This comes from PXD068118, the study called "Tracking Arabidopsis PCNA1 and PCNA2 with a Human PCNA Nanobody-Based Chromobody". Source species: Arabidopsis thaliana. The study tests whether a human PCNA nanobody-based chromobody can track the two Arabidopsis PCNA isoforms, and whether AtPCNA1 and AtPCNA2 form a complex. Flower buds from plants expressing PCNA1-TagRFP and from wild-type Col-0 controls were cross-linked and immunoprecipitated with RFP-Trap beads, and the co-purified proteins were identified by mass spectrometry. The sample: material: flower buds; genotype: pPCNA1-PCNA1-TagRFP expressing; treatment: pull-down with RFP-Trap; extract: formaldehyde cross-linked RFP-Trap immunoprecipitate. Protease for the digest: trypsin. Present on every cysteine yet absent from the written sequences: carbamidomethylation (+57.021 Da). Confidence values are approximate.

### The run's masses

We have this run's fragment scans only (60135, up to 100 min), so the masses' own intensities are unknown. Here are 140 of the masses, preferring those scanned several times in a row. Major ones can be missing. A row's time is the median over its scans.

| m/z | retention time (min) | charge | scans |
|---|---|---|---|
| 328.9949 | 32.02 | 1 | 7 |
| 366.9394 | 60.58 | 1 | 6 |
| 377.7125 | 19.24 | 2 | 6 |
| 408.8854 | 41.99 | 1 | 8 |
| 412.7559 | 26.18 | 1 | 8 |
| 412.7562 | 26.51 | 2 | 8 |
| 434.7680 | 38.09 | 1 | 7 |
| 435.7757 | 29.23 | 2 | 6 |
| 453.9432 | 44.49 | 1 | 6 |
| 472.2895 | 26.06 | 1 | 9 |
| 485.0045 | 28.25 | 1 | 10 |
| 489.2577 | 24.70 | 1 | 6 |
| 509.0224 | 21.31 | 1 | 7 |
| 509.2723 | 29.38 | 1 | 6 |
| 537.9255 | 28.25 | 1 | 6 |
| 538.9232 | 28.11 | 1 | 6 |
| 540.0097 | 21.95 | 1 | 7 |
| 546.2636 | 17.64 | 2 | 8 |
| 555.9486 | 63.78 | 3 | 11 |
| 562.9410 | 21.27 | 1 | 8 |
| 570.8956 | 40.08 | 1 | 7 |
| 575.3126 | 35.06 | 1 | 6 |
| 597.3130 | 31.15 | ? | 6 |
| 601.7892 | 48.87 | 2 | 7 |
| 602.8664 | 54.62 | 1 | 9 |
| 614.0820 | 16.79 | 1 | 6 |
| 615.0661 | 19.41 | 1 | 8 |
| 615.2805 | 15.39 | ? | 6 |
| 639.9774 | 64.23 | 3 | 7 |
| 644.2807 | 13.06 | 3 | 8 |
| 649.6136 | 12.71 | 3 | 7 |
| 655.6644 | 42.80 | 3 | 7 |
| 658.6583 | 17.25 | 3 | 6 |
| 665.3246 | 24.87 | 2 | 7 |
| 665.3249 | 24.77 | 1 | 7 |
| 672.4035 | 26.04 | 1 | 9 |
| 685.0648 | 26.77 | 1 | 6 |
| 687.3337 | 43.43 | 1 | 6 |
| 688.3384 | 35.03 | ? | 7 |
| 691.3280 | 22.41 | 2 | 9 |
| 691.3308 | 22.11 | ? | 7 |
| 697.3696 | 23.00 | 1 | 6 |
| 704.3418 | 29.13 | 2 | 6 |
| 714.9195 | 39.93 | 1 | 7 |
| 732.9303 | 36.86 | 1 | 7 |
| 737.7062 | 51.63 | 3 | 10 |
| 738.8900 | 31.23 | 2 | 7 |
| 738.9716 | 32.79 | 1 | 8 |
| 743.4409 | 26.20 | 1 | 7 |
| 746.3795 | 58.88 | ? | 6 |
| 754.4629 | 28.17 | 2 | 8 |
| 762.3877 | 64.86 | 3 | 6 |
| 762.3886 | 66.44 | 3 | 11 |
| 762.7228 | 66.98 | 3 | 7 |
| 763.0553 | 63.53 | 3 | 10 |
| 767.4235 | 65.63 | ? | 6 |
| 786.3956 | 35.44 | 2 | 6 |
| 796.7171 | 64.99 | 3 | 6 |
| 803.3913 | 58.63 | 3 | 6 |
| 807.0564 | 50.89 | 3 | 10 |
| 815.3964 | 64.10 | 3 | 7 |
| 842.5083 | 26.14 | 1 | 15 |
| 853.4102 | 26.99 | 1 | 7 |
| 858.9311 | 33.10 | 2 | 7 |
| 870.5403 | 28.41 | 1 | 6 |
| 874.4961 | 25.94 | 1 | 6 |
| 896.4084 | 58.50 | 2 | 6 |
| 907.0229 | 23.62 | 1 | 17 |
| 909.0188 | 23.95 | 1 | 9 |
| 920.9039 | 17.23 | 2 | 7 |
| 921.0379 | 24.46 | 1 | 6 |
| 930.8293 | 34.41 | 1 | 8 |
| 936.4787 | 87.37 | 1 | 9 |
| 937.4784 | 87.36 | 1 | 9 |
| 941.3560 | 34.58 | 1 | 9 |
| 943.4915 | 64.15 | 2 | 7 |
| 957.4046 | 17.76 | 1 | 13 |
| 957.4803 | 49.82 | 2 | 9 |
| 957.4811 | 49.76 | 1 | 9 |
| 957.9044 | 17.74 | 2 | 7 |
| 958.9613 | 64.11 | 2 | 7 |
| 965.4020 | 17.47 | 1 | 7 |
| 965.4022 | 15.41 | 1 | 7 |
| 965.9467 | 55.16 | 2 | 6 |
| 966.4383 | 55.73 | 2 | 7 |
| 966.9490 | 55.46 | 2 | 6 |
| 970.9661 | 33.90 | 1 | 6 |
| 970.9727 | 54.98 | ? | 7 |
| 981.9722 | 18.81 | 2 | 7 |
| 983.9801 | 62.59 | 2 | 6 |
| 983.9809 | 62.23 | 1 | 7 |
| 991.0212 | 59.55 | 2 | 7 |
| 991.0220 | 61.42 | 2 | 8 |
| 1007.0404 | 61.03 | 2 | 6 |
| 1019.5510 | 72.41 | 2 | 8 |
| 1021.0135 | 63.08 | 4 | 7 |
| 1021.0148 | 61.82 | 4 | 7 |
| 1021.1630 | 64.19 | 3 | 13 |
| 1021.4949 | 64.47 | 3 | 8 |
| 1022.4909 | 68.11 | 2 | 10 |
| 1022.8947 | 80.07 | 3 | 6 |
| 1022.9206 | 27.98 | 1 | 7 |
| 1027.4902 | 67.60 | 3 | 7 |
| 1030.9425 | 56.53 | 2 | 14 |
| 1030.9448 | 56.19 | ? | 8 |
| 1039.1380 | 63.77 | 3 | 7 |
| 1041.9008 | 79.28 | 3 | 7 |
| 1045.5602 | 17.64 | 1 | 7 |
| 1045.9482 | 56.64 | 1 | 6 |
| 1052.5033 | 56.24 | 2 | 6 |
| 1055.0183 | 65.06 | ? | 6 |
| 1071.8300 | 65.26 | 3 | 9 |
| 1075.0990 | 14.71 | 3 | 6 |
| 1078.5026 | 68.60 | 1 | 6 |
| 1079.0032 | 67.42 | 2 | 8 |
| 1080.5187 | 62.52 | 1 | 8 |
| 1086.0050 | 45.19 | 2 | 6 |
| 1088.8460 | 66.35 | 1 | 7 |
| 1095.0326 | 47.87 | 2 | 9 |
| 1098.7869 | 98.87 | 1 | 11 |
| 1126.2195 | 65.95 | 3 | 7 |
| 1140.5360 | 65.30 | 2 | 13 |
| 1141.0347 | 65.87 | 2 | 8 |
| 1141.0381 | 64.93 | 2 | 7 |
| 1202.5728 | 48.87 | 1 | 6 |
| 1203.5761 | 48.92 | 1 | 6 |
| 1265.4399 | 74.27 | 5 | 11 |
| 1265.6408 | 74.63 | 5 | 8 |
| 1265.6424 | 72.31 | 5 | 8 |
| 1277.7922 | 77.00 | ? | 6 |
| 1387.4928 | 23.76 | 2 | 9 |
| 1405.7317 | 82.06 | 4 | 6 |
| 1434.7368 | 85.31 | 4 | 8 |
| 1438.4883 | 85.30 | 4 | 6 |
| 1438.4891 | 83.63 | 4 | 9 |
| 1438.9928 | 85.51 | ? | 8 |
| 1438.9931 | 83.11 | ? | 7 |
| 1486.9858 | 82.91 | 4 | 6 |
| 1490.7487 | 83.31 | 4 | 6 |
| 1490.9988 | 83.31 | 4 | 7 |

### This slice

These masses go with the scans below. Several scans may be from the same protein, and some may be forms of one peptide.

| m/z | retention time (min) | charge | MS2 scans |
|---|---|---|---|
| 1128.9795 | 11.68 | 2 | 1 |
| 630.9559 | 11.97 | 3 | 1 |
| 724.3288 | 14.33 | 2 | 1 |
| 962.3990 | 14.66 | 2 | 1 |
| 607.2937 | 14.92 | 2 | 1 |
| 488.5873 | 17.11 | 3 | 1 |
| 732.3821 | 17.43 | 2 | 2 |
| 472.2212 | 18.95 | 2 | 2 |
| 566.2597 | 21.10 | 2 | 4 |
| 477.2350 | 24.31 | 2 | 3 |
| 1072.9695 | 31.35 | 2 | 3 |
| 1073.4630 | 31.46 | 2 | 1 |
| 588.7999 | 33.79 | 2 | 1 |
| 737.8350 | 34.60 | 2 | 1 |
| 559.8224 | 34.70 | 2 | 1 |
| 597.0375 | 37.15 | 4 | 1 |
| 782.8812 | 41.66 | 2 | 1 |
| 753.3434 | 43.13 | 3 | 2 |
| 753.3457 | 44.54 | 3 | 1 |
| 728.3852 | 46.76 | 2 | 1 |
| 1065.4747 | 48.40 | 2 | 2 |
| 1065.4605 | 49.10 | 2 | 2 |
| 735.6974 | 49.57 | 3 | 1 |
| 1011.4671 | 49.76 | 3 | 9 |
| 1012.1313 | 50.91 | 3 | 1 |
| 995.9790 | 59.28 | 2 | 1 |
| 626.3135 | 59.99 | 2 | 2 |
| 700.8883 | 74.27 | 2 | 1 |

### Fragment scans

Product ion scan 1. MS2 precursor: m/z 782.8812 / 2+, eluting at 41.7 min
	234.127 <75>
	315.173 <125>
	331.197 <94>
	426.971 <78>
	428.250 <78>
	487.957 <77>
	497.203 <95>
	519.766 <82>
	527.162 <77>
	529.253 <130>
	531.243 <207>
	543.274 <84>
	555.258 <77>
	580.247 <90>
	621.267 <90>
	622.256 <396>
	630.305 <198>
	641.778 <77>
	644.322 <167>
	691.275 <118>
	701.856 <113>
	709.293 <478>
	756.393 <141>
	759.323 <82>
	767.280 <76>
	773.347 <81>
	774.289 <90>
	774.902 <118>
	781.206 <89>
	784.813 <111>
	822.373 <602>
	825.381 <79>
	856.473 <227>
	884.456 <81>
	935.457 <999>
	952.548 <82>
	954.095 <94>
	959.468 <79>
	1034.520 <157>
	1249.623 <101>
Peak labels:
935.457 y8
822.373 y7
709.293 y6
622.256 y5
856.473 b8
531.243 b5
630.305 b6
1034.520 y9
691.275 y6-H2O
1249.623 y11
428.250 int. TNVI
Ranking:
  VTDTNVILSMDNSR, probability 0.90

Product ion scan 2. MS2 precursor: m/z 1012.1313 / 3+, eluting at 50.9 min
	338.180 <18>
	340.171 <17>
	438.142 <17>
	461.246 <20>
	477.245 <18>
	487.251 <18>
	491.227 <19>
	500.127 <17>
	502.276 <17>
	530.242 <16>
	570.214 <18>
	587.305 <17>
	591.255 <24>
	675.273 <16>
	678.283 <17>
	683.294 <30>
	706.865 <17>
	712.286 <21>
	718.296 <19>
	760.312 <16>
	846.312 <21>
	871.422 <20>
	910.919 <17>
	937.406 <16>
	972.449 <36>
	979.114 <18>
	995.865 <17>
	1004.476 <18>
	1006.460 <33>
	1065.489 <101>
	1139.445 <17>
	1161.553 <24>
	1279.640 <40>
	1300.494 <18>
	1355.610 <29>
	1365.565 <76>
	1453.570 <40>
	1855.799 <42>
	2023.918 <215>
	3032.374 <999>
Peak labels: no ion series assigned
Ranking: none found

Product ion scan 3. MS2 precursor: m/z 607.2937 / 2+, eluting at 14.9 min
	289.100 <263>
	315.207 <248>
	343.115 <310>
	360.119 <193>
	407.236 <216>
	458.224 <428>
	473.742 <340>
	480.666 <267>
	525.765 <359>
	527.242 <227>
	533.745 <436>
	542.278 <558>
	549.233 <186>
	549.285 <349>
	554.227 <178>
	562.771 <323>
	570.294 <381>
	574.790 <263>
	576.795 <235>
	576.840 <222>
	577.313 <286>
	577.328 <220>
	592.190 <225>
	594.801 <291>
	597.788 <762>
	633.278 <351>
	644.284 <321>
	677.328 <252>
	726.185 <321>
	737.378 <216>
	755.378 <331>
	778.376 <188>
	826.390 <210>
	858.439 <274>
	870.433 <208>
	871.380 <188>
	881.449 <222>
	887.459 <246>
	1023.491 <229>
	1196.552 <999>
Peak labels: no ion series assigned
Ranking: none found

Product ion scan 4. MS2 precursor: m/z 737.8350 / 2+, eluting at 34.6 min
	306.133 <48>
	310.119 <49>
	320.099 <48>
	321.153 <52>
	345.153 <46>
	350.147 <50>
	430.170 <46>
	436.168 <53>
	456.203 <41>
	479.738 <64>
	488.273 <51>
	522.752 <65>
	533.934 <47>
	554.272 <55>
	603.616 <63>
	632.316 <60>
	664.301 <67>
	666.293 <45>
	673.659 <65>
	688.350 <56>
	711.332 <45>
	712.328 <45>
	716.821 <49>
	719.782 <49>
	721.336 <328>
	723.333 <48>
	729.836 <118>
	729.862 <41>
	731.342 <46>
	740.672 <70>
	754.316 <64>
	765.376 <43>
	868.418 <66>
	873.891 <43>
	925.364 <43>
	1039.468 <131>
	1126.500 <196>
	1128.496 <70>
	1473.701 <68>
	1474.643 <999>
Peak labels:
1474.643 precursor
721.336 y9
1126.500 y14
1039.468 y13
754.316 b9
Ranking:
  GSGFSGGGFGGGGFGGGR, probability 0.90

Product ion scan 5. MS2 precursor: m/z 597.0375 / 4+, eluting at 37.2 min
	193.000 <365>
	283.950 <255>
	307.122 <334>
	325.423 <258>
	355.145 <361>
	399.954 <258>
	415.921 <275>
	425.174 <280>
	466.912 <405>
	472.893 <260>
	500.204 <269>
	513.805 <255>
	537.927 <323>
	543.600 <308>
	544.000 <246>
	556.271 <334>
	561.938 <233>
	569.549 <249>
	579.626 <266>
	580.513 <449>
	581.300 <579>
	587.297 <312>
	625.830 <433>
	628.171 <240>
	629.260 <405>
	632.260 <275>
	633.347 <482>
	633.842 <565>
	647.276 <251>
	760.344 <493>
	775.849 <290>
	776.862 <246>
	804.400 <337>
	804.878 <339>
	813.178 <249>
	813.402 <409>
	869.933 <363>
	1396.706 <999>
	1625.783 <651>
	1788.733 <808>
Peak labels:
1396.706 y11
1625.783 y13
760.344 b7
633.347 y10++
813.402 y13++
629.260 b6-H2O
869.933 y14++
804.878 y13-NH3++
804.400 y13-H2O++
500.204 b5-H2O
647.276 b6
Ranking:
  TSQNSELNN[Deamidated]MQDLVEDYKKK, probability 0.25
  TSQNSELN[Deamidated]NMQDLVEDYKKK, probability 0.15
  TSQNSELNNMQ[Deamidated]DLVEDYKKK, probability 0.10
Localization is not certain.

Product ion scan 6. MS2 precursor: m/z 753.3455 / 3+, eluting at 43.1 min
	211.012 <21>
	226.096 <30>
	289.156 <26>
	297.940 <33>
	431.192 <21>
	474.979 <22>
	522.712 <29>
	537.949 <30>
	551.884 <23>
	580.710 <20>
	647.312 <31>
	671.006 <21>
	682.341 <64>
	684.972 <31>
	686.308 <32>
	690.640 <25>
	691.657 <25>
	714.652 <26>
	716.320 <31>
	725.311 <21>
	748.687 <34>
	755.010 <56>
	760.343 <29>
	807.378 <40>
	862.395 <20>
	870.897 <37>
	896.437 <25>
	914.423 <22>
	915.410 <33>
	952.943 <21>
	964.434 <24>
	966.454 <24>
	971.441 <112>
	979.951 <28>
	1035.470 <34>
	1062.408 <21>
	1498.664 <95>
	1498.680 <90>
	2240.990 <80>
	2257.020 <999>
Peak labels:
971.441 y16++
1498.680 y12
682.341 y5
870.897 y14++
1035.470 y17++
760.343 b7
289.156 a3
914.423 y15++
431.192 b4
862.395 y14-NH3++
Ranking:
  TSQNSELN[Deamidated]N[Deamidated]MQDLVEDYKK, probability 0.45
  TSQNSELN[Deamidated]NMQ[Deamidated]DLVEDYKK, probability 0.20
  TSQNSELNN[Deamidated]MQ[Deamidated]DLVEDYKK, probability 0.20
Localization is not certain.

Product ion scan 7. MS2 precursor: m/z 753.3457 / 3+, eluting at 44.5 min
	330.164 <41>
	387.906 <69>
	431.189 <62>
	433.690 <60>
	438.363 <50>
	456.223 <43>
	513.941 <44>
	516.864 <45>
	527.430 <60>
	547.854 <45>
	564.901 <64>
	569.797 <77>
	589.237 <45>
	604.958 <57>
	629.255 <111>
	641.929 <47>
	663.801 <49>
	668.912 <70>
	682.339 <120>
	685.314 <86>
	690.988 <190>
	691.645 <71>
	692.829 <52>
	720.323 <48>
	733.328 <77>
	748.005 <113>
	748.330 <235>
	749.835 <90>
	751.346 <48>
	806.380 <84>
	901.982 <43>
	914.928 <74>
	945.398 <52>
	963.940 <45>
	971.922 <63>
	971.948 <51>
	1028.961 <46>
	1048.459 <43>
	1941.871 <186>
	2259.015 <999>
Peak labels:
1941.871 y16
682.339 y5
629.255 b6-H2O
749.835 y12++
806.380 y13++
431.189 b4
Ranking:
  TSQNSELNN[Deamidated]MQ[Deamidated]DLVEDYKK, probability 0.35
  TSQNSELN[Deamidated]N[Deamidated]MQDLVEDYKK, probability 0.35
  TSQNSELN[Deamidated]NMQ[Deamidated]DLVEDYKK, probability 0.15
Localization is not certain.

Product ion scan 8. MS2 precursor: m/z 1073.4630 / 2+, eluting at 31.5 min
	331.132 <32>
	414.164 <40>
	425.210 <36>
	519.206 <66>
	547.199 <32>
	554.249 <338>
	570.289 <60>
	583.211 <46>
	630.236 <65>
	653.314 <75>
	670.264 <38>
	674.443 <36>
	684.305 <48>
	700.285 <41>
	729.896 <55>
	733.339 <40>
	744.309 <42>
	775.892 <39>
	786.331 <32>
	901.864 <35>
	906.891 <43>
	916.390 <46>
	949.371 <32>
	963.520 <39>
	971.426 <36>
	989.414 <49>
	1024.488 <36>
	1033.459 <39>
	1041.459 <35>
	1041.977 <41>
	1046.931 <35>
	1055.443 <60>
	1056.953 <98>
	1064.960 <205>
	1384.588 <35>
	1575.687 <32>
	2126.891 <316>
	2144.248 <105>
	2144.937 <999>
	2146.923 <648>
Peak labels:
2144.937 precursor
554.249 y4
653.314 y5
519.206 b5
630.236 b6-H2O
989.414 b9
684.305 y11-NH3++
744.309 b7-NH3
414.164 b4-H2O
425.210 y3
1384.588 y11
Ranking:
  TSQ[Deamidated]NSELNNM[Oxidation]QDLVEDYK at M+1, probability 0.55
  TSQN[Deamidated]SELNNM[Oxidation]Q[Deamidated]DLVEDYK, probability 0.15
  TSQ[Deamidated]NSELNNM[Oxidation]Q[Deamidated]DLVEDYK, probability 0.05

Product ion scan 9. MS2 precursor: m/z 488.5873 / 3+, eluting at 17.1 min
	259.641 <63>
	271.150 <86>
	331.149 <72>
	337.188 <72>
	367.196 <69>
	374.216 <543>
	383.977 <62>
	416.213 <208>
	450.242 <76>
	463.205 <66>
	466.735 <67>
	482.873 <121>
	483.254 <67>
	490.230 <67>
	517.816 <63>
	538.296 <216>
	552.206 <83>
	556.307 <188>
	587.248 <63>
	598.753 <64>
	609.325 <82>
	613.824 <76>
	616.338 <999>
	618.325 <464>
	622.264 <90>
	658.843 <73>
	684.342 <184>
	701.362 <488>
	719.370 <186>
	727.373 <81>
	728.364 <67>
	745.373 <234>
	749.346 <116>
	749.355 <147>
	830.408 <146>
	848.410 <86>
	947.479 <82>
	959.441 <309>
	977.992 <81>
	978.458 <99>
Peak labels:
616.338 y5
374.216 y3
701.362 b6-H2O
618.325 y10++
959.441 b8-H2O
745.373 y6
538.296 b5-H2O
556.307 b5
719.370 b6
830.408 b7-H2O
848.410 b7
609.325 y10-H2O++
727.373 y6-H2O
658.843 y11-H2O++
728.364 y6-NH3
Ranking:
  EVKAQYEEIAQR, probability 0.90

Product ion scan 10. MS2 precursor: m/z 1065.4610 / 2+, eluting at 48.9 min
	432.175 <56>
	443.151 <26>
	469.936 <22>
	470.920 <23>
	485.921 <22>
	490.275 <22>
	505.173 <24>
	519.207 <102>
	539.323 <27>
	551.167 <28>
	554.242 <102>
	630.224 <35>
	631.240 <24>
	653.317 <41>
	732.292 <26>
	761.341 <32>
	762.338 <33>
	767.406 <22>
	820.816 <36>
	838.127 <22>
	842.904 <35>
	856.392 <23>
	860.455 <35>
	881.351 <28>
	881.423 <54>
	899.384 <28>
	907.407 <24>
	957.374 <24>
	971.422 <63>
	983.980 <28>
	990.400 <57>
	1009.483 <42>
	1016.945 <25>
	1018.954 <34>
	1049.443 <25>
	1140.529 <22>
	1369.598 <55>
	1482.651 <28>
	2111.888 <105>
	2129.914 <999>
Peak labels:
2129.914 precursor
519.207 b5
554.242 y4
971.422 y16++
990.400 b9
432.175 b4
1369.598 y11
881.423 y7
1009.483 y8
653.317 y5
630.224 b6-H2O
761.341 b7
1482.651 y12
907.407 y15++
1140.529 y9
Ranking:
  TSQN[Deamidated]SELNN[Deamidated]MQDLVEDYK, probability 0.60
  TSQN[Deamidated]SELN[Deamidated]NMQDLVEDYK, probability 0.20
  TSQ[Deamidated]NSELNN[Deamidated]MQDLVEDYK, probability 0.15
Localization is not certain.

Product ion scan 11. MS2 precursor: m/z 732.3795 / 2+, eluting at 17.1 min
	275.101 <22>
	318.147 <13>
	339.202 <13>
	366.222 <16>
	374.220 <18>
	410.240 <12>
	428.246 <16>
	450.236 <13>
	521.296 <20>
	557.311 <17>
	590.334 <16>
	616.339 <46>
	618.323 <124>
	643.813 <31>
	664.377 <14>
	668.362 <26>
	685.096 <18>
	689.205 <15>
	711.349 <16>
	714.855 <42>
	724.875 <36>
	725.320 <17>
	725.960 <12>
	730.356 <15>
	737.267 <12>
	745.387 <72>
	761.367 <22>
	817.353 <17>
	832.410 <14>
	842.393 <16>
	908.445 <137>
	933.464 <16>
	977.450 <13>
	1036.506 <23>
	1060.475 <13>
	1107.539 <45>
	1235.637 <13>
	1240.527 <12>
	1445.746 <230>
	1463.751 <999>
Same neutral mass as scan 9, in a different charge state and at about the same time. Recurring here: scan 9's y3, y5, y6 and y10++.
Peak labels:
1463.751 precursor
908.445 y7
618.323 y10++
745.387 y6
616.339 y5
1107.539 y9
1036.506 y8
374.220 y3
428.246 b4
977.450 b8
339.202 b3-H2O
1235.637 y10
410.240 b4-H2O
Ranking:
  EVKAQYEEIAQR, probability 0.99

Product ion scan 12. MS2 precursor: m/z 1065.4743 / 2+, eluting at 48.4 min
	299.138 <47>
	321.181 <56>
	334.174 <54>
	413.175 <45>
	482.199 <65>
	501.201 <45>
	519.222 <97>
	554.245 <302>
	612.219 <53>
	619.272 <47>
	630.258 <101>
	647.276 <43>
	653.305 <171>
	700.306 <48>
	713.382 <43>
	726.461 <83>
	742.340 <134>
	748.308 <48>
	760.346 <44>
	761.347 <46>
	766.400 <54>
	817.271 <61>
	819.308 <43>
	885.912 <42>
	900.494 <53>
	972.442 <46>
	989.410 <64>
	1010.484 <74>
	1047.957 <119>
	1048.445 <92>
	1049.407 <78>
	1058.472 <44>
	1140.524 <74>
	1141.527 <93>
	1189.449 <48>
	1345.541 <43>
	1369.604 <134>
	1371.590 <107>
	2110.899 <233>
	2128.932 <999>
Peak labels:
2128.932 precursor
554.245 y4
653.305 y5
742.340 b7-H2O
1369.604 y11
1141.527 y9
1010.484 y8
766.400 y6
299.138 b3-H2O
619.272 y10-H2O++
761.347 b7 M+1
413.175 b4-H2O
501.201 b5-NH3
760.346 b7
647.276 b6
1345.541 b12-H2O
Ranking:
  TSQNSELNNMQ[Deamidated]DLVEDYK at M+1, probability 0.85

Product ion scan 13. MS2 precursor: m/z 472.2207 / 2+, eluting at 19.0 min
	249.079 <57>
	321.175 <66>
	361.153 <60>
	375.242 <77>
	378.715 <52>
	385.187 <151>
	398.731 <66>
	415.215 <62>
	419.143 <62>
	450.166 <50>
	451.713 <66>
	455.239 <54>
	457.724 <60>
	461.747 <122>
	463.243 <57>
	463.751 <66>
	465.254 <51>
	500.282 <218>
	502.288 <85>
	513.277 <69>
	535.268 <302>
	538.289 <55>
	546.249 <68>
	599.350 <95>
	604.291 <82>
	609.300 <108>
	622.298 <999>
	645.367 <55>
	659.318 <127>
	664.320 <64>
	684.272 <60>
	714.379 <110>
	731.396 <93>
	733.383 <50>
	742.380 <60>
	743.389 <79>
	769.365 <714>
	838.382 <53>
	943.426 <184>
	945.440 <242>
Peak labels:
622.298 y5
769.365 y6
535.268 y4
943.426 precursor
385.187 y6++
604.291 y5-H2O
361.153 int. SCL
838.382 y7-H2O
Ranking:
  SSFSCLSR, probability 0.99

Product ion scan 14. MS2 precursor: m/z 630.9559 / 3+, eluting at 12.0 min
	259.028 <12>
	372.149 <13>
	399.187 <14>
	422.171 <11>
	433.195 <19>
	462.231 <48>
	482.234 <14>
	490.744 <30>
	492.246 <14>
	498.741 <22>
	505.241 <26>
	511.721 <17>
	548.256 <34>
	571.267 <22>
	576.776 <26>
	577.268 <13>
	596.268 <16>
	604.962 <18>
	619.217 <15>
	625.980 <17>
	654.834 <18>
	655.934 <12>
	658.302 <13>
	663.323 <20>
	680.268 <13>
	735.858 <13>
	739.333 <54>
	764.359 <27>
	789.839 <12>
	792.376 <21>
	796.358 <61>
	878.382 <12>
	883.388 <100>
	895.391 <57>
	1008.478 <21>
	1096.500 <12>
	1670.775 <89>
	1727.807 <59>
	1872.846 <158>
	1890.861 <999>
Peak labels:
1890.861 precursor
883.388 y11
1670.775 y21
796.358 y10
1727.807 y22
895.391 b11
739.333 y9
462.231 y6
548.256 b13++
576.776 b14++
498.741 y12++
792.376 y20++
1008.478 b12
663.323 y16++
433.195 y11-H2O++
596.268 b15-H2O++
422.171 b5
Ranking:
  YGSGGGSKGGSISGGGYGSGGGK, probability 0.90

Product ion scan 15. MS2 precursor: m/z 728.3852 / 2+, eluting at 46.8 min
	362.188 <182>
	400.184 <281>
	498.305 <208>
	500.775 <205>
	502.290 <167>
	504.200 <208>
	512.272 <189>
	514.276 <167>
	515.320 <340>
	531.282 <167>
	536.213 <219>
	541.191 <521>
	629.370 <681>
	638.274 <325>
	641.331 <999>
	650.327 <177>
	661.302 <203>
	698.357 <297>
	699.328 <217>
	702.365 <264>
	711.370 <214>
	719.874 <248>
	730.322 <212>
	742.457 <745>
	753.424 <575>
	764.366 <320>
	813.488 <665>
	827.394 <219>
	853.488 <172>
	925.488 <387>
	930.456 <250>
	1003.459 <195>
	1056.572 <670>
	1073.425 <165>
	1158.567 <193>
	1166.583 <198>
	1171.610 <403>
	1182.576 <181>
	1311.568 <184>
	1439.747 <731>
Peak labels:
641.331 y11-H2O++
742.457 y6
629.370 y5
1056.572 y9
813.488 y7
1171.610 y10
515.320 y4
400.184 b4
719.874 precursor-NH3++
827.394 b8
498.305 y4-NH3
650.327 y11++
Ranking:
  GVQDQDALNNLIR, probability 0.99

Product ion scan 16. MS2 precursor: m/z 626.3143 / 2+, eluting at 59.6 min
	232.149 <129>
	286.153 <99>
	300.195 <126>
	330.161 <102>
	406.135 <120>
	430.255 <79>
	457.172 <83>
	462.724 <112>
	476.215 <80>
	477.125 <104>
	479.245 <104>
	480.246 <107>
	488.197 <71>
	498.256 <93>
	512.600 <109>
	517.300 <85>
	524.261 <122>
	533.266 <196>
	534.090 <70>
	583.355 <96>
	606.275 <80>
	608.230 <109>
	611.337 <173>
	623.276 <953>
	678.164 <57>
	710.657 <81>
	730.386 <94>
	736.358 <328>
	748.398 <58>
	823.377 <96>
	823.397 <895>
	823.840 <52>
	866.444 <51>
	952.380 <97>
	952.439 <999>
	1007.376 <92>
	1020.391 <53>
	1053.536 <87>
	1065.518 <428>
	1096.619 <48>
Peak labels:
952.439 y8
623.276 y5
823.397 y7
1065.518 y9
736.358 y6
533.266 y9++
611.337 b6-H2O
300.195 b3
524.261 y9-H2O++
498.256 b5-H2O
476.215 y4
Ranking:
  SVIESLFEDGR, probability 0.99

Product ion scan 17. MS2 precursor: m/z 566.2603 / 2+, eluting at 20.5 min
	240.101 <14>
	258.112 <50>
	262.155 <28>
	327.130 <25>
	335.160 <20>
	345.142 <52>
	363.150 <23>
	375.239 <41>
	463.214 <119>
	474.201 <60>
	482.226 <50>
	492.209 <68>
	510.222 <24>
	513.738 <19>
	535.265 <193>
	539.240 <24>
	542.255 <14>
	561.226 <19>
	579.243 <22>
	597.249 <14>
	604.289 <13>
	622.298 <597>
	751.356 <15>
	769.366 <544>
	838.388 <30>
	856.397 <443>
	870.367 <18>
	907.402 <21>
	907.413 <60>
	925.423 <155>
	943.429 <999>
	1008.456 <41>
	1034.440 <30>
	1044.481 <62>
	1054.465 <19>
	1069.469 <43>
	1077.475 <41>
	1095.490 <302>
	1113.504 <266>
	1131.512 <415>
Compared with scan 13, the neutral mass is about 188.08 Da heavier. Recurring here: that scan's y4, y5 and y6.
Peak labels:
943.429 y8
622.298 y5
769.366 y6
856.397 y7
1131.512 precursor
535.265 y4
925.423 y8-H2O
463.214 y8-H2O++
492.209 b5-H2O
1044.481 y9
345.142 b4-H2O
482.226 a5
258.112 b3-H2O
375.239 y3
838.388 y7-H2O
262.155 y2
510.222 b5
363.150 b4
579.243 b6-H2O
513.738 y9-H2O++
870.367 b8
751.356 y6-H2O
597.249 b6
604.289 y5-H2O
Ranking:
  STSSFSCLSR, probability 0.99

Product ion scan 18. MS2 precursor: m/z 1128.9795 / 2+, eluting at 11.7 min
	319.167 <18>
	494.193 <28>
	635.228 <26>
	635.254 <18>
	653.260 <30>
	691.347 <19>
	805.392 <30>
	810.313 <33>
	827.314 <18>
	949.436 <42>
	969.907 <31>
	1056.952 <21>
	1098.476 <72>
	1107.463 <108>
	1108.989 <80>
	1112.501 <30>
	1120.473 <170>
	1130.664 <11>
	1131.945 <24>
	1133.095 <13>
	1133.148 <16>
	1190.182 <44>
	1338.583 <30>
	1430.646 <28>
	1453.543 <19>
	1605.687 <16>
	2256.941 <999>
Peak labels:
2256.941 precursor
1120.473 precursor-NH3++
949.436 y10
969.907 b22++
653.260 b8
805.392 y8
1112.501 y11
1430.646 y15
1056.952 y23++
691.347 y6
319.167 y3
635.254 b8-H2O
827.314 b10
Ranking:
  GSSSGGGYSSGSSSYGSGGRQ[Deamidated]SGSR, probability 0.85

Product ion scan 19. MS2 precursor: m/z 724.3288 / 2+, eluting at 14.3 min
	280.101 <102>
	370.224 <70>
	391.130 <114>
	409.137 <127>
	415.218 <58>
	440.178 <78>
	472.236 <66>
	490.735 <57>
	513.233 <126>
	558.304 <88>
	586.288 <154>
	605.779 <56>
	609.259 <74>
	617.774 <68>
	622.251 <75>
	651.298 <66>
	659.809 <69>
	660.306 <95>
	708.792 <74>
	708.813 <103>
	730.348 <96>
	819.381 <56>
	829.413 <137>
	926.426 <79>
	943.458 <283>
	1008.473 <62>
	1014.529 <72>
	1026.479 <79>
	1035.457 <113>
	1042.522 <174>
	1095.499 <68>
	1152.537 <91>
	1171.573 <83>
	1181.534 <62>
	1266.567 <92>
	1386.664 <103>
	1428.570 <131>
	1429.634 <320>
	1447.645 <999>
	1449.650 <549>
Peak labels:
1447.645 precursor
1266.567 b16
1152.537 b14
1026.479 y12
440.178 y5
1095.499 b13
1008.473 b12
605.779 y15-NH3++
Ranking:
  YGSGGGSKGGSISGGGY, probability 0.85

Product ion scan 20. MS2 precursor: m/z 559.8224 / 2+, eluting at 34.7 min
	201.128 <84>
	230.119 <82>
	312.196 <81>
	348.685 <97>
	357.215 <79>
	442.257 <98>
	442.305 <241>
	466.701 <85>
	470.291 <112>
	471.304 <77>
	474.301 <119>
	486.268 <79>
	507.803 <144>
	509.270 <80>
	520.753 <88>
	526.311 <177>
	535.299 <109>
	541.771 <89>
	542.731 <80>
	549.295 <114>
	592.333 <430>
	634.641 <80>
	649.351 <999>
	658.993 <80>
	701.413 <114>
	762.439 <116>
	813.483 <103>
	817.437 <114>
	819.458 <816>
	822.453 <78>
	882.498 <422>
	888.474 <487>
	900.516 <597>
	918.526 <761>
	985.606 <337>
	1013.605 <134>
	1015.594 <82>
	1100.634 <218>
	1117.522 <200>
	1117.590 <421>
Peak labels:
649.351 y7
819.458 y9
918.526 y10
900.516 b10
592.333 y6
882.498 b10-H2O
985.606 a11
442.305 a5
507.803 y11-NH3++
1013.605 b11
762.439 y8
470.291 b5
535.299 y5
813.483 b9
357.215 b4
Ranking:
  SLVGLGGTKSIS, probability 0.99

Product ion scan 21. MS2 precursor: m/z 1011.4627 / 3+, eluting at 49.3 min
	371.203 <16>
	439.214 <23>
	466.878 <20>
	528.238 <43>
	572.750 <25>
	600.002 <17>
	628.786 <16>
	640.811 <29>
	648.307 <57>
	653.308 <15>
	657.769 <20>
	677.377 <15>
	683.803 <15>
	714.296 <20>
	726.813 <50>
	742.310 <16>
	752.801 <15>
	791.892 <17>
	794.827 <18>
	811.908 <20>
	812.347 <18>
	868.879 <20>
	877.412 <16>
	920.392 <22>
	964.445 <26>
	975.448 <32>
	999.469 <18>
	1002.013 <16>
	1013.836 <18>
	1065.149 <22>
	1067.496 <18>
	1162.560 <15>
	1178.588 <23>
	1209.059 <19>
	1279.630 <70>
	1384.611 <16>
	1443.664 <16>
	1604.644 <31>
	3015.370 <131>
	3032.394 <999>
Peak labels:
3032.394 precursor
1279.630 y11
648.307 y5
528.238 b5
964.445 y8
439.214 y7++
1178.588 y10
714.296 b7
1209.059 y21-NH3++
877.412 y7
371.203 y3
1443.664 b26++
Ranking:
  TPQNSADCTYNLSSTLTLTSTQYNSHK, probability 0.90

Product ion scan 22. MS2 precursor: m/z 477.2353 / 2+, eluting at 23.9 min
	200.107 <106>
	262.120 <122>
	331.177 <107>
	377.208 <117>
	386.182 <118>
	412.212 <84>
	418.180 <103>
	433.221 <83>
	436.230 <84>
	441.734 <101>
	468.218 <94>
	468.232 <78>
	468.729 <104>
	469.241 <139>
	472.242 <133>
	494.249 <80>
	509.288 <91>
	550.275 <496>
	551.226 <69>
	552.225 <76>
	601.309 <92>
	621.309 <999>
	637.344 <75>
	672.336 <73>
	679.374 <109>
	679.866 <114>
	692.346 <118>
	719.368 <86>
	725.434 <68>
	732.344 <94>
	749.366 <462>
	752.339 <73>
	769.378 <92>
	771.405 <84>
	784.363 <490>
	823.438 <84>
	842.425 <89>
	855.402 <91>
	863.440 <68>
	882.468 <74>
Peak labels:
621.309 y7
550.275 y6
749.366 y9
262.120 b3
692.346 y8
386.182 b5-H2O
732.344 y9-NH3
436.230 y4
468.232 precursor-H2O++
Ranking:
  GFGAAGGFGGR, probability 0.99

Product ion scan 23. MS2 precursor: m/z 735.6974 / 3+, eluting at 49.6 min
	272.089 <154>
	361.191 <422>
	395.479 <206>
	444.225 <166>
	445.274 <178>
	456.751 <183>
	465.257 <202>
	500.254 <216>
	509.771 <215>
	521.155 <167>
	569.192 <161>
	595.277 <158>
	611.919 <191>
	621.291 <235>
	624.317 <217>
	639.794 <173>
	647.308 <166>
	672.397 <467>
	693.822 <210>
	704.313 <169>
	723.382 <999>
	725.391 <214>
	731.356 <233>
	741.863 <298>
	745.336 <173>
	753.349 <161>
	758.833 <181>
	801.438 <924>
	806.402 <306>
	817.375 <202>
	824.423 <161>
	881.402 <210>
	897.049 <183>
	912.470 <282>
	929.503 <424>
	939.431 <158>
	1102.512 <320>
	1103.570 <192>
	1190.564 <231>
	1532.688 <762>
Peak labels:
723.382 b7
801.438 y7
672.397 y6
929.503 y8
1102.512 b10
741.863 y13++
912.470 y8-NH3
624.317 b6
500.254 y9-NH3++
693.822 b13-H2O++
465.257 y8++
1103.570 y10
456.751 y8-NH3++
758.833 b14-NH3++
445.274 y4
824.423 b8
595.277 b11++
Ranking:
  SKGFGFVTYDSSQEVQNAIK, probability 0.90

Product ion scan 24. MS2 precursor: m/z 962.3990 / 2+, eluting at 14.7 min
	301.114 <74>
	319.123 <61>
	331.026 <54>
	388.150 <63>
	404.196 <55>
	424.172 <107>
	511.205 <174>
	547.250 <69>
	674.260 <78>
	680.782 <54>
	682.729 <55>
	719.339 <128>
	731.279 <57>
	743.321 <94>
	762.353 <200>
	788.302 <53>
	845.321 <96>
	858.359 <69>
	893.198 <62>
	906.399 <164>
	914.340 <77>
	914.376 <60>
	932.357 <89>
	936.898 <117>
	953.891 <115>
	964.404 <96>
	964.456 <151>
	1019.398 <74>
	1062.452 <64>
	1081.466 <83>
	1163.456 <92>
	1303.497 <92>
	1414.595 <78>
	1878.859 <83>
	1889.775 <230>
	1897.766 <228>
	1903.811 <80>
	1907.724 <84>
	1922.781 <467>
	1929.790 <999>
Peak labels:
511.205 y6
953.891 precursor-NH3++
424.172 y5
845.321 y10
1163.456 y14
932.357 y11
674.260 y7
914.340 y11-H2O
1019.398 y12
1062.452 b13-NH3
319.123 y4-H2O
731.279 y8
404.196 b5
788.302 y9
Ranking:
  AAFGGSGGRGSSSGGGYSSGSSS, probability 0.90

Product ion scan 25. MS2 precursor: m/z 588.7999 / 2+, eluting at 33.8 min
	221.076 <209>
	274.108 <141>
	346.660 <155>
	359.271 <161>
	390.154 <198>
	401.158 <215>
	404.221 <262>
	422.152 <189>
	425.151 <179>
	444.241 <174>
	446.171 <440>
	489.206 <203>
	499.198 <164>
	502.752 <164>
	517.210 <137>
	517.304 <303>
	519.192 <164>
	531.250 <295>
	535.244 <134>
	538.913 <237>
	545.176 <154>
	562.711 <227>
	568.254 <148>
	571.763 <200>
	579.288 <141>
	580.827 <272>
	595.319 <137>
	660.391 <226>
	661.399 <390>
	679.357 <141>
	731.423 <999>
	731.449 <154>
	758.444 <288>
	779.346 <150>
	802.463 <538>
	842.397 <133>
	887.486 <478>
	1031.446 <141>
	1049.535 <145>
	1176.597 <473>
Peak labels:
731.423 y7
802.463 y8
1176.597 precursor
446.171 b5
660.391 y6
499.198 b6-H2O
359.271 y3
517.210 b6
Ranking:
  AGDMAAATEVLK, probability 0.90

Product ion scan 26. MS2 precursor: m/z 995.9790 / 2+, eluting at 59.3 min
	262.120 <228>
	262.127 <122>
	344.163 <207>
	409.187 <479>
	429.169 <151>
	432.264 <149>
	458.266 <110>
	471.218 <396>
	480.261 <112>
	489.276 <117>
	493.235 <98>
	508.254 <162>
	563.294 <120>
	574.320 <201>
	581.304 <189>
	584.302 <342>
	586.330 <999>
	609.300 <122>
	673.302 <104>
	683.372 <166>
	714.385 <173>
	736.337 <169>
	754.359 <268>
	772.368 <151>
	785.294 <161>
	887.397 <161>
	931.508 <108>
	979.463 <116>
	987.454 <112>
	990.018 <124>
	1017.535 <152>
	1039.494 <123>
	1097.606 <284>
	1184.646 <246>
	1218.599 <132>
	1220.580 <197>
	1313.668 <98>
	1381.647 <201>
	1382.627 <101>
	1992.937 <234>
Peak labels:
409.187 b4
754.359 b7-H2O
262.120 b3
574.320 y5
508.254 b5
887.397 b8
1017.535 y9
772.368 b7
609.300 b6
480.261 a5
987.454 precursor-NH3++
1382.627 y12
Ranking:
  GFGFVTYDSSQEVQN[Deamidated]AIK, probability 0.15
  GFGFVTYDSSQEVQ[Deamidated]NAIK, probability 0.10
  GFGFVTYDSSQEVQNAIK at M+1, probability 0.10

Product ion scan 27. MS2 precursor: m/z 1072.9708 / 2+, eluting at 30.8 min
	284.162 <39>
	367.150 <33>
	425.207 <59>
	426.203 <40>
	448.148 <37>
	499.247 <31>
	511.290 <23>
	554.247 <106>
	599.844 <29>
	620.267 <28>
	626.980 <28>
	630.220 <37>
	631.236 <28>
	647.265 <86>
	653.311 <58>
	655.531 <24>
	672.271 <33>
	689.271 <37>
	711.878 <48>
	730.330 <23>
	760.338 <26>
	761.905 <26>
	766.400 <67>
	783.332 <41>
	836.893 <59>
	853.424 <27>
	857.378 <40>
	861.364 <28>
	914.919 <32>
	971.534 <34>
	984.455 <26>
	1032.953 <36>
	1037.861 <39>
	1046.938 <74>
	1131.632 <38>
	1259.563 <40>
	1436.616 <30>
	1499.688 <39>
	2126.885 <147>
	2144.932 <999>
Peak labels:
2144.932 precursor
554.247 y4
647.265 b6
766.400 y6
425.207 y3
653.311 y5
857.378 b8-H2O
760.338 b7
Ranking:
  TSQNSELN[Deamidated]NM[Oxidation]QDLVEDYK, probability 0.25
  TSQNSELNN[Deamidated]M[Oxidation]QDLVEDYK, probability 0.25
  TSQNSELNNM[Oxidation]QDLVEDYK at M+1, probability 0.20
  TSQNSELNNM[Oxidation]Q[Deamidated]DLVEDYK, probability 0.15

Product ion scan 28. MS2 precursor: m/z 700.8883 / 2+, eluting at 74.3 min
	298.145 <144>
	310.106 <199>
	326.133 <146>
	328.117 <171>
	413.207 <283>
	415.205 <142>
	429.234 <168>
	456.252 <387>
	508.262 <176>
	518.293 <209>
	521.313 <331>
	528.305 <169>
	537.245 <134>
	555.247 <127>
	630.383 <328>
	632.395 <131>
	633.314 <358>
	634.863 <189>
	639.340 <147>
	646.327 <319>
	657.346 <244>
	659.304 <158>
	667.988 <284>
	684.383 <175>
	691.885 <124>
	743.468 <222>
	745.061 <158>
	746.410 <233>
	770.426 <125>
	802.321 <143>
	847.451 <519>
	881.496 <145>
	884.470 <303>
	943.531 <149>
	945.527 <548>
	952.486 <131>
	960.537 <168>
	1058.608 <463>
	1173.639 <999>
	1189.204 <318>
Peak labels:
1173.639 y11
945.527 y9
1058.608 y10
630.383 y6
884.470 b8
743.468 y7
634.863 y12-H2O++
429.234 y4-NH3
326.133 b3-NH3
691.885 precursor-H2O++
Ranking:
  NLDLDSIIAEVKA, probability 0.99

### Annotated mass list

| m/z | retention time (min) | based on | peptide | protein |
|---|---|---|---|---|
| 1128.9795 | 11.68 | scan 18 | GSSSGGGYSSGSSSYGSGGRQ[Deamidated]SGSR | KRT2 of Homo sapiens (or a close relative), a contaminant |
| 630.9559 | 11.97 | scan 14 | YGSGGGSKGGSISGGGYGSGGGK | KRT2 of Homo sapiens (or a close relative), a contaminant |
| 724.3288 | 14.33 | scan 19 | YGSGGGSKGGSISGGGY | KRT2 of Homo sapiens (or a close relative), a contaminant |
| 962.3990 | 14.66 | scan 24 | AAFGGSGGRGSSSGGGYSSGSSS | KRT2 of Homo sapiens (or a close relative), a contaminant |
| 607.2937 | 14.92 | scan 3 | no label | - |
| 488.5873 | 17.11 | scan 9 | EVKAQYEEIAQR | KRT2 of Homo sapiens (or a close relative), a contaminant |
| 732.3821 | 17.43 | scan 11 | EVKAQYEEIAQR | KRT2 of Homo sapiens (or a close relative), a contaminant |
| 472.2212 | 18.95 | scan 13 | SSFSCLSR | KRT2 of Homo sapiens (or a close relative), a contaminant |
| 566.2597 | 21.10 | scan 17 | STSSFSCLSR | KRT2 of Homo sapiens (or a close relative), a contaminant |
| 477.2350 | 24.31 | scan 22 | GFGAAGGFGGR | KRT2 of Homo sapiens (or a close relative), a contaminant |
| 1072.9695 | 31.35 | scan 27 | TSQNSELN[Deamidated]NM[Oxidation]QDLVEDYK (modification uncertain) | KRT2 of Homo sapiens (or a close relative), a contaminant |
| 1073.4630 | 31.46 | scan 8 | TSQ[Deamidated]NSELNNM[Oxidation]QDLVEDYK at M+1 (uncertain) | KRT2 of Homo sapiens (or a close relative), a contaminant, if the peptide is right |
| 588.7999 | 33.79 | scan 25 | AGDMAAATEVLK | At2g37230 |
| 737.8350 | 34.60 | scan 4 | GSGFSGGGFGGGGFGGGR | KRT2 of Homo sapiens (or a close relative), a contaminant |
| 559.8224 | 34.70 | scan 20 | SLVGLGGTKSIS | KRT2 of Homo sapiens (or a close relative), a contaminant |
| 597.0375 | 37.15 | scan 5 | TSQNSELNN[Deamidated]MQDLVEDYKKK (only a guess) | KRT2 of Homo sapiens (or a close relative), a contaminant, if the peptide is right |
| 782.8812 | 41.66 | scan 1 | VTDTNVILSMDNSR | KRT2 of Homo sapiens (or a close relative), a contaminant |
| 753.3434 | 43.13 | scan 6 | TSQNSELN[Deamidated]N[Deamidated]MQDLVEDYKK (site uncertain) | KRT2 of Homo sapiens (or a close relative), a contaminant |
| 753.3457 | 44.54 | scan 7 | TSQNSELNN[Deamidated]MQ[Deamidated]DLVEDYKK (site uncertain) | KRT2 of Homo sapiens (or a close relative), a contaminant |
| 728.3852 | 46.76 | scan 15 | GVQDQDALNNLIR | At2g37230 |
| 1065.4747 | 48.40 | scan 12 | TSQNSELNNMQ[Deamidated]DLVEDYK at M+1 | KRT2 of Homo sapiens (or a close relative), a contaminant |
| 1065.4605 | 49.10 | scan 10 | TSQN[Deamidated]SELNN[Deamidated]MQDLVEDYK (site uncertain) | KRT2 of Homo sapiens (or a close relative), a contaminant |
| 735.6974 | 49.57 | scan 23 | SKGFGFVTYDSSQEVQNAIK | CP29B |
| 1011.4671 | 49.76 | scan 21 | TPQNSADCTYNLSSTLTLTSTQYNSHK | - |
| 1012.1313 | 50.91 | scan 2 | no label | - |
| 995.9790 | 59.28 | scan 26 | GFGFVTYDSSQEVQN[Deamidated]AIK (only a guess) | CP29B, if the peptide is right |
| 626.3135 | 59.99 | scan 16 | SVIESLFEDGR | At2g37230 |
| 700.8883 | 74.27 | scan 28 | NLDLDSIIAEVKA | KRT2 of Homo sapiens (or a close relative), a contaminant |

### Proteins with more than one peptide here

- Scans 1, 4, 6, 7, 9, 10, 11, 12, 13, 14, 17, 18, 19, 20, 22, 24, 27 and 28: 14 peptides of Keratin, type II cytoskeletal 2 epidermal (KRT2, P35908, Homo sapiens), a common contaminant. These scans cover residues 36-45, 62-73, 82-92, 105-122, 248-266, 328-362, 516-549 and 573-595 of its 639 residues. Scans 5 and 8 may belong here too.
- Scans 15, 16 and 25: 3 peptides of Large ribosomal subunit protein mL102 (rPPR5) (At2g37230, Q9ZUU3). These scans cover residues 409-420, 504-516 and 583-593 of its 757 residues.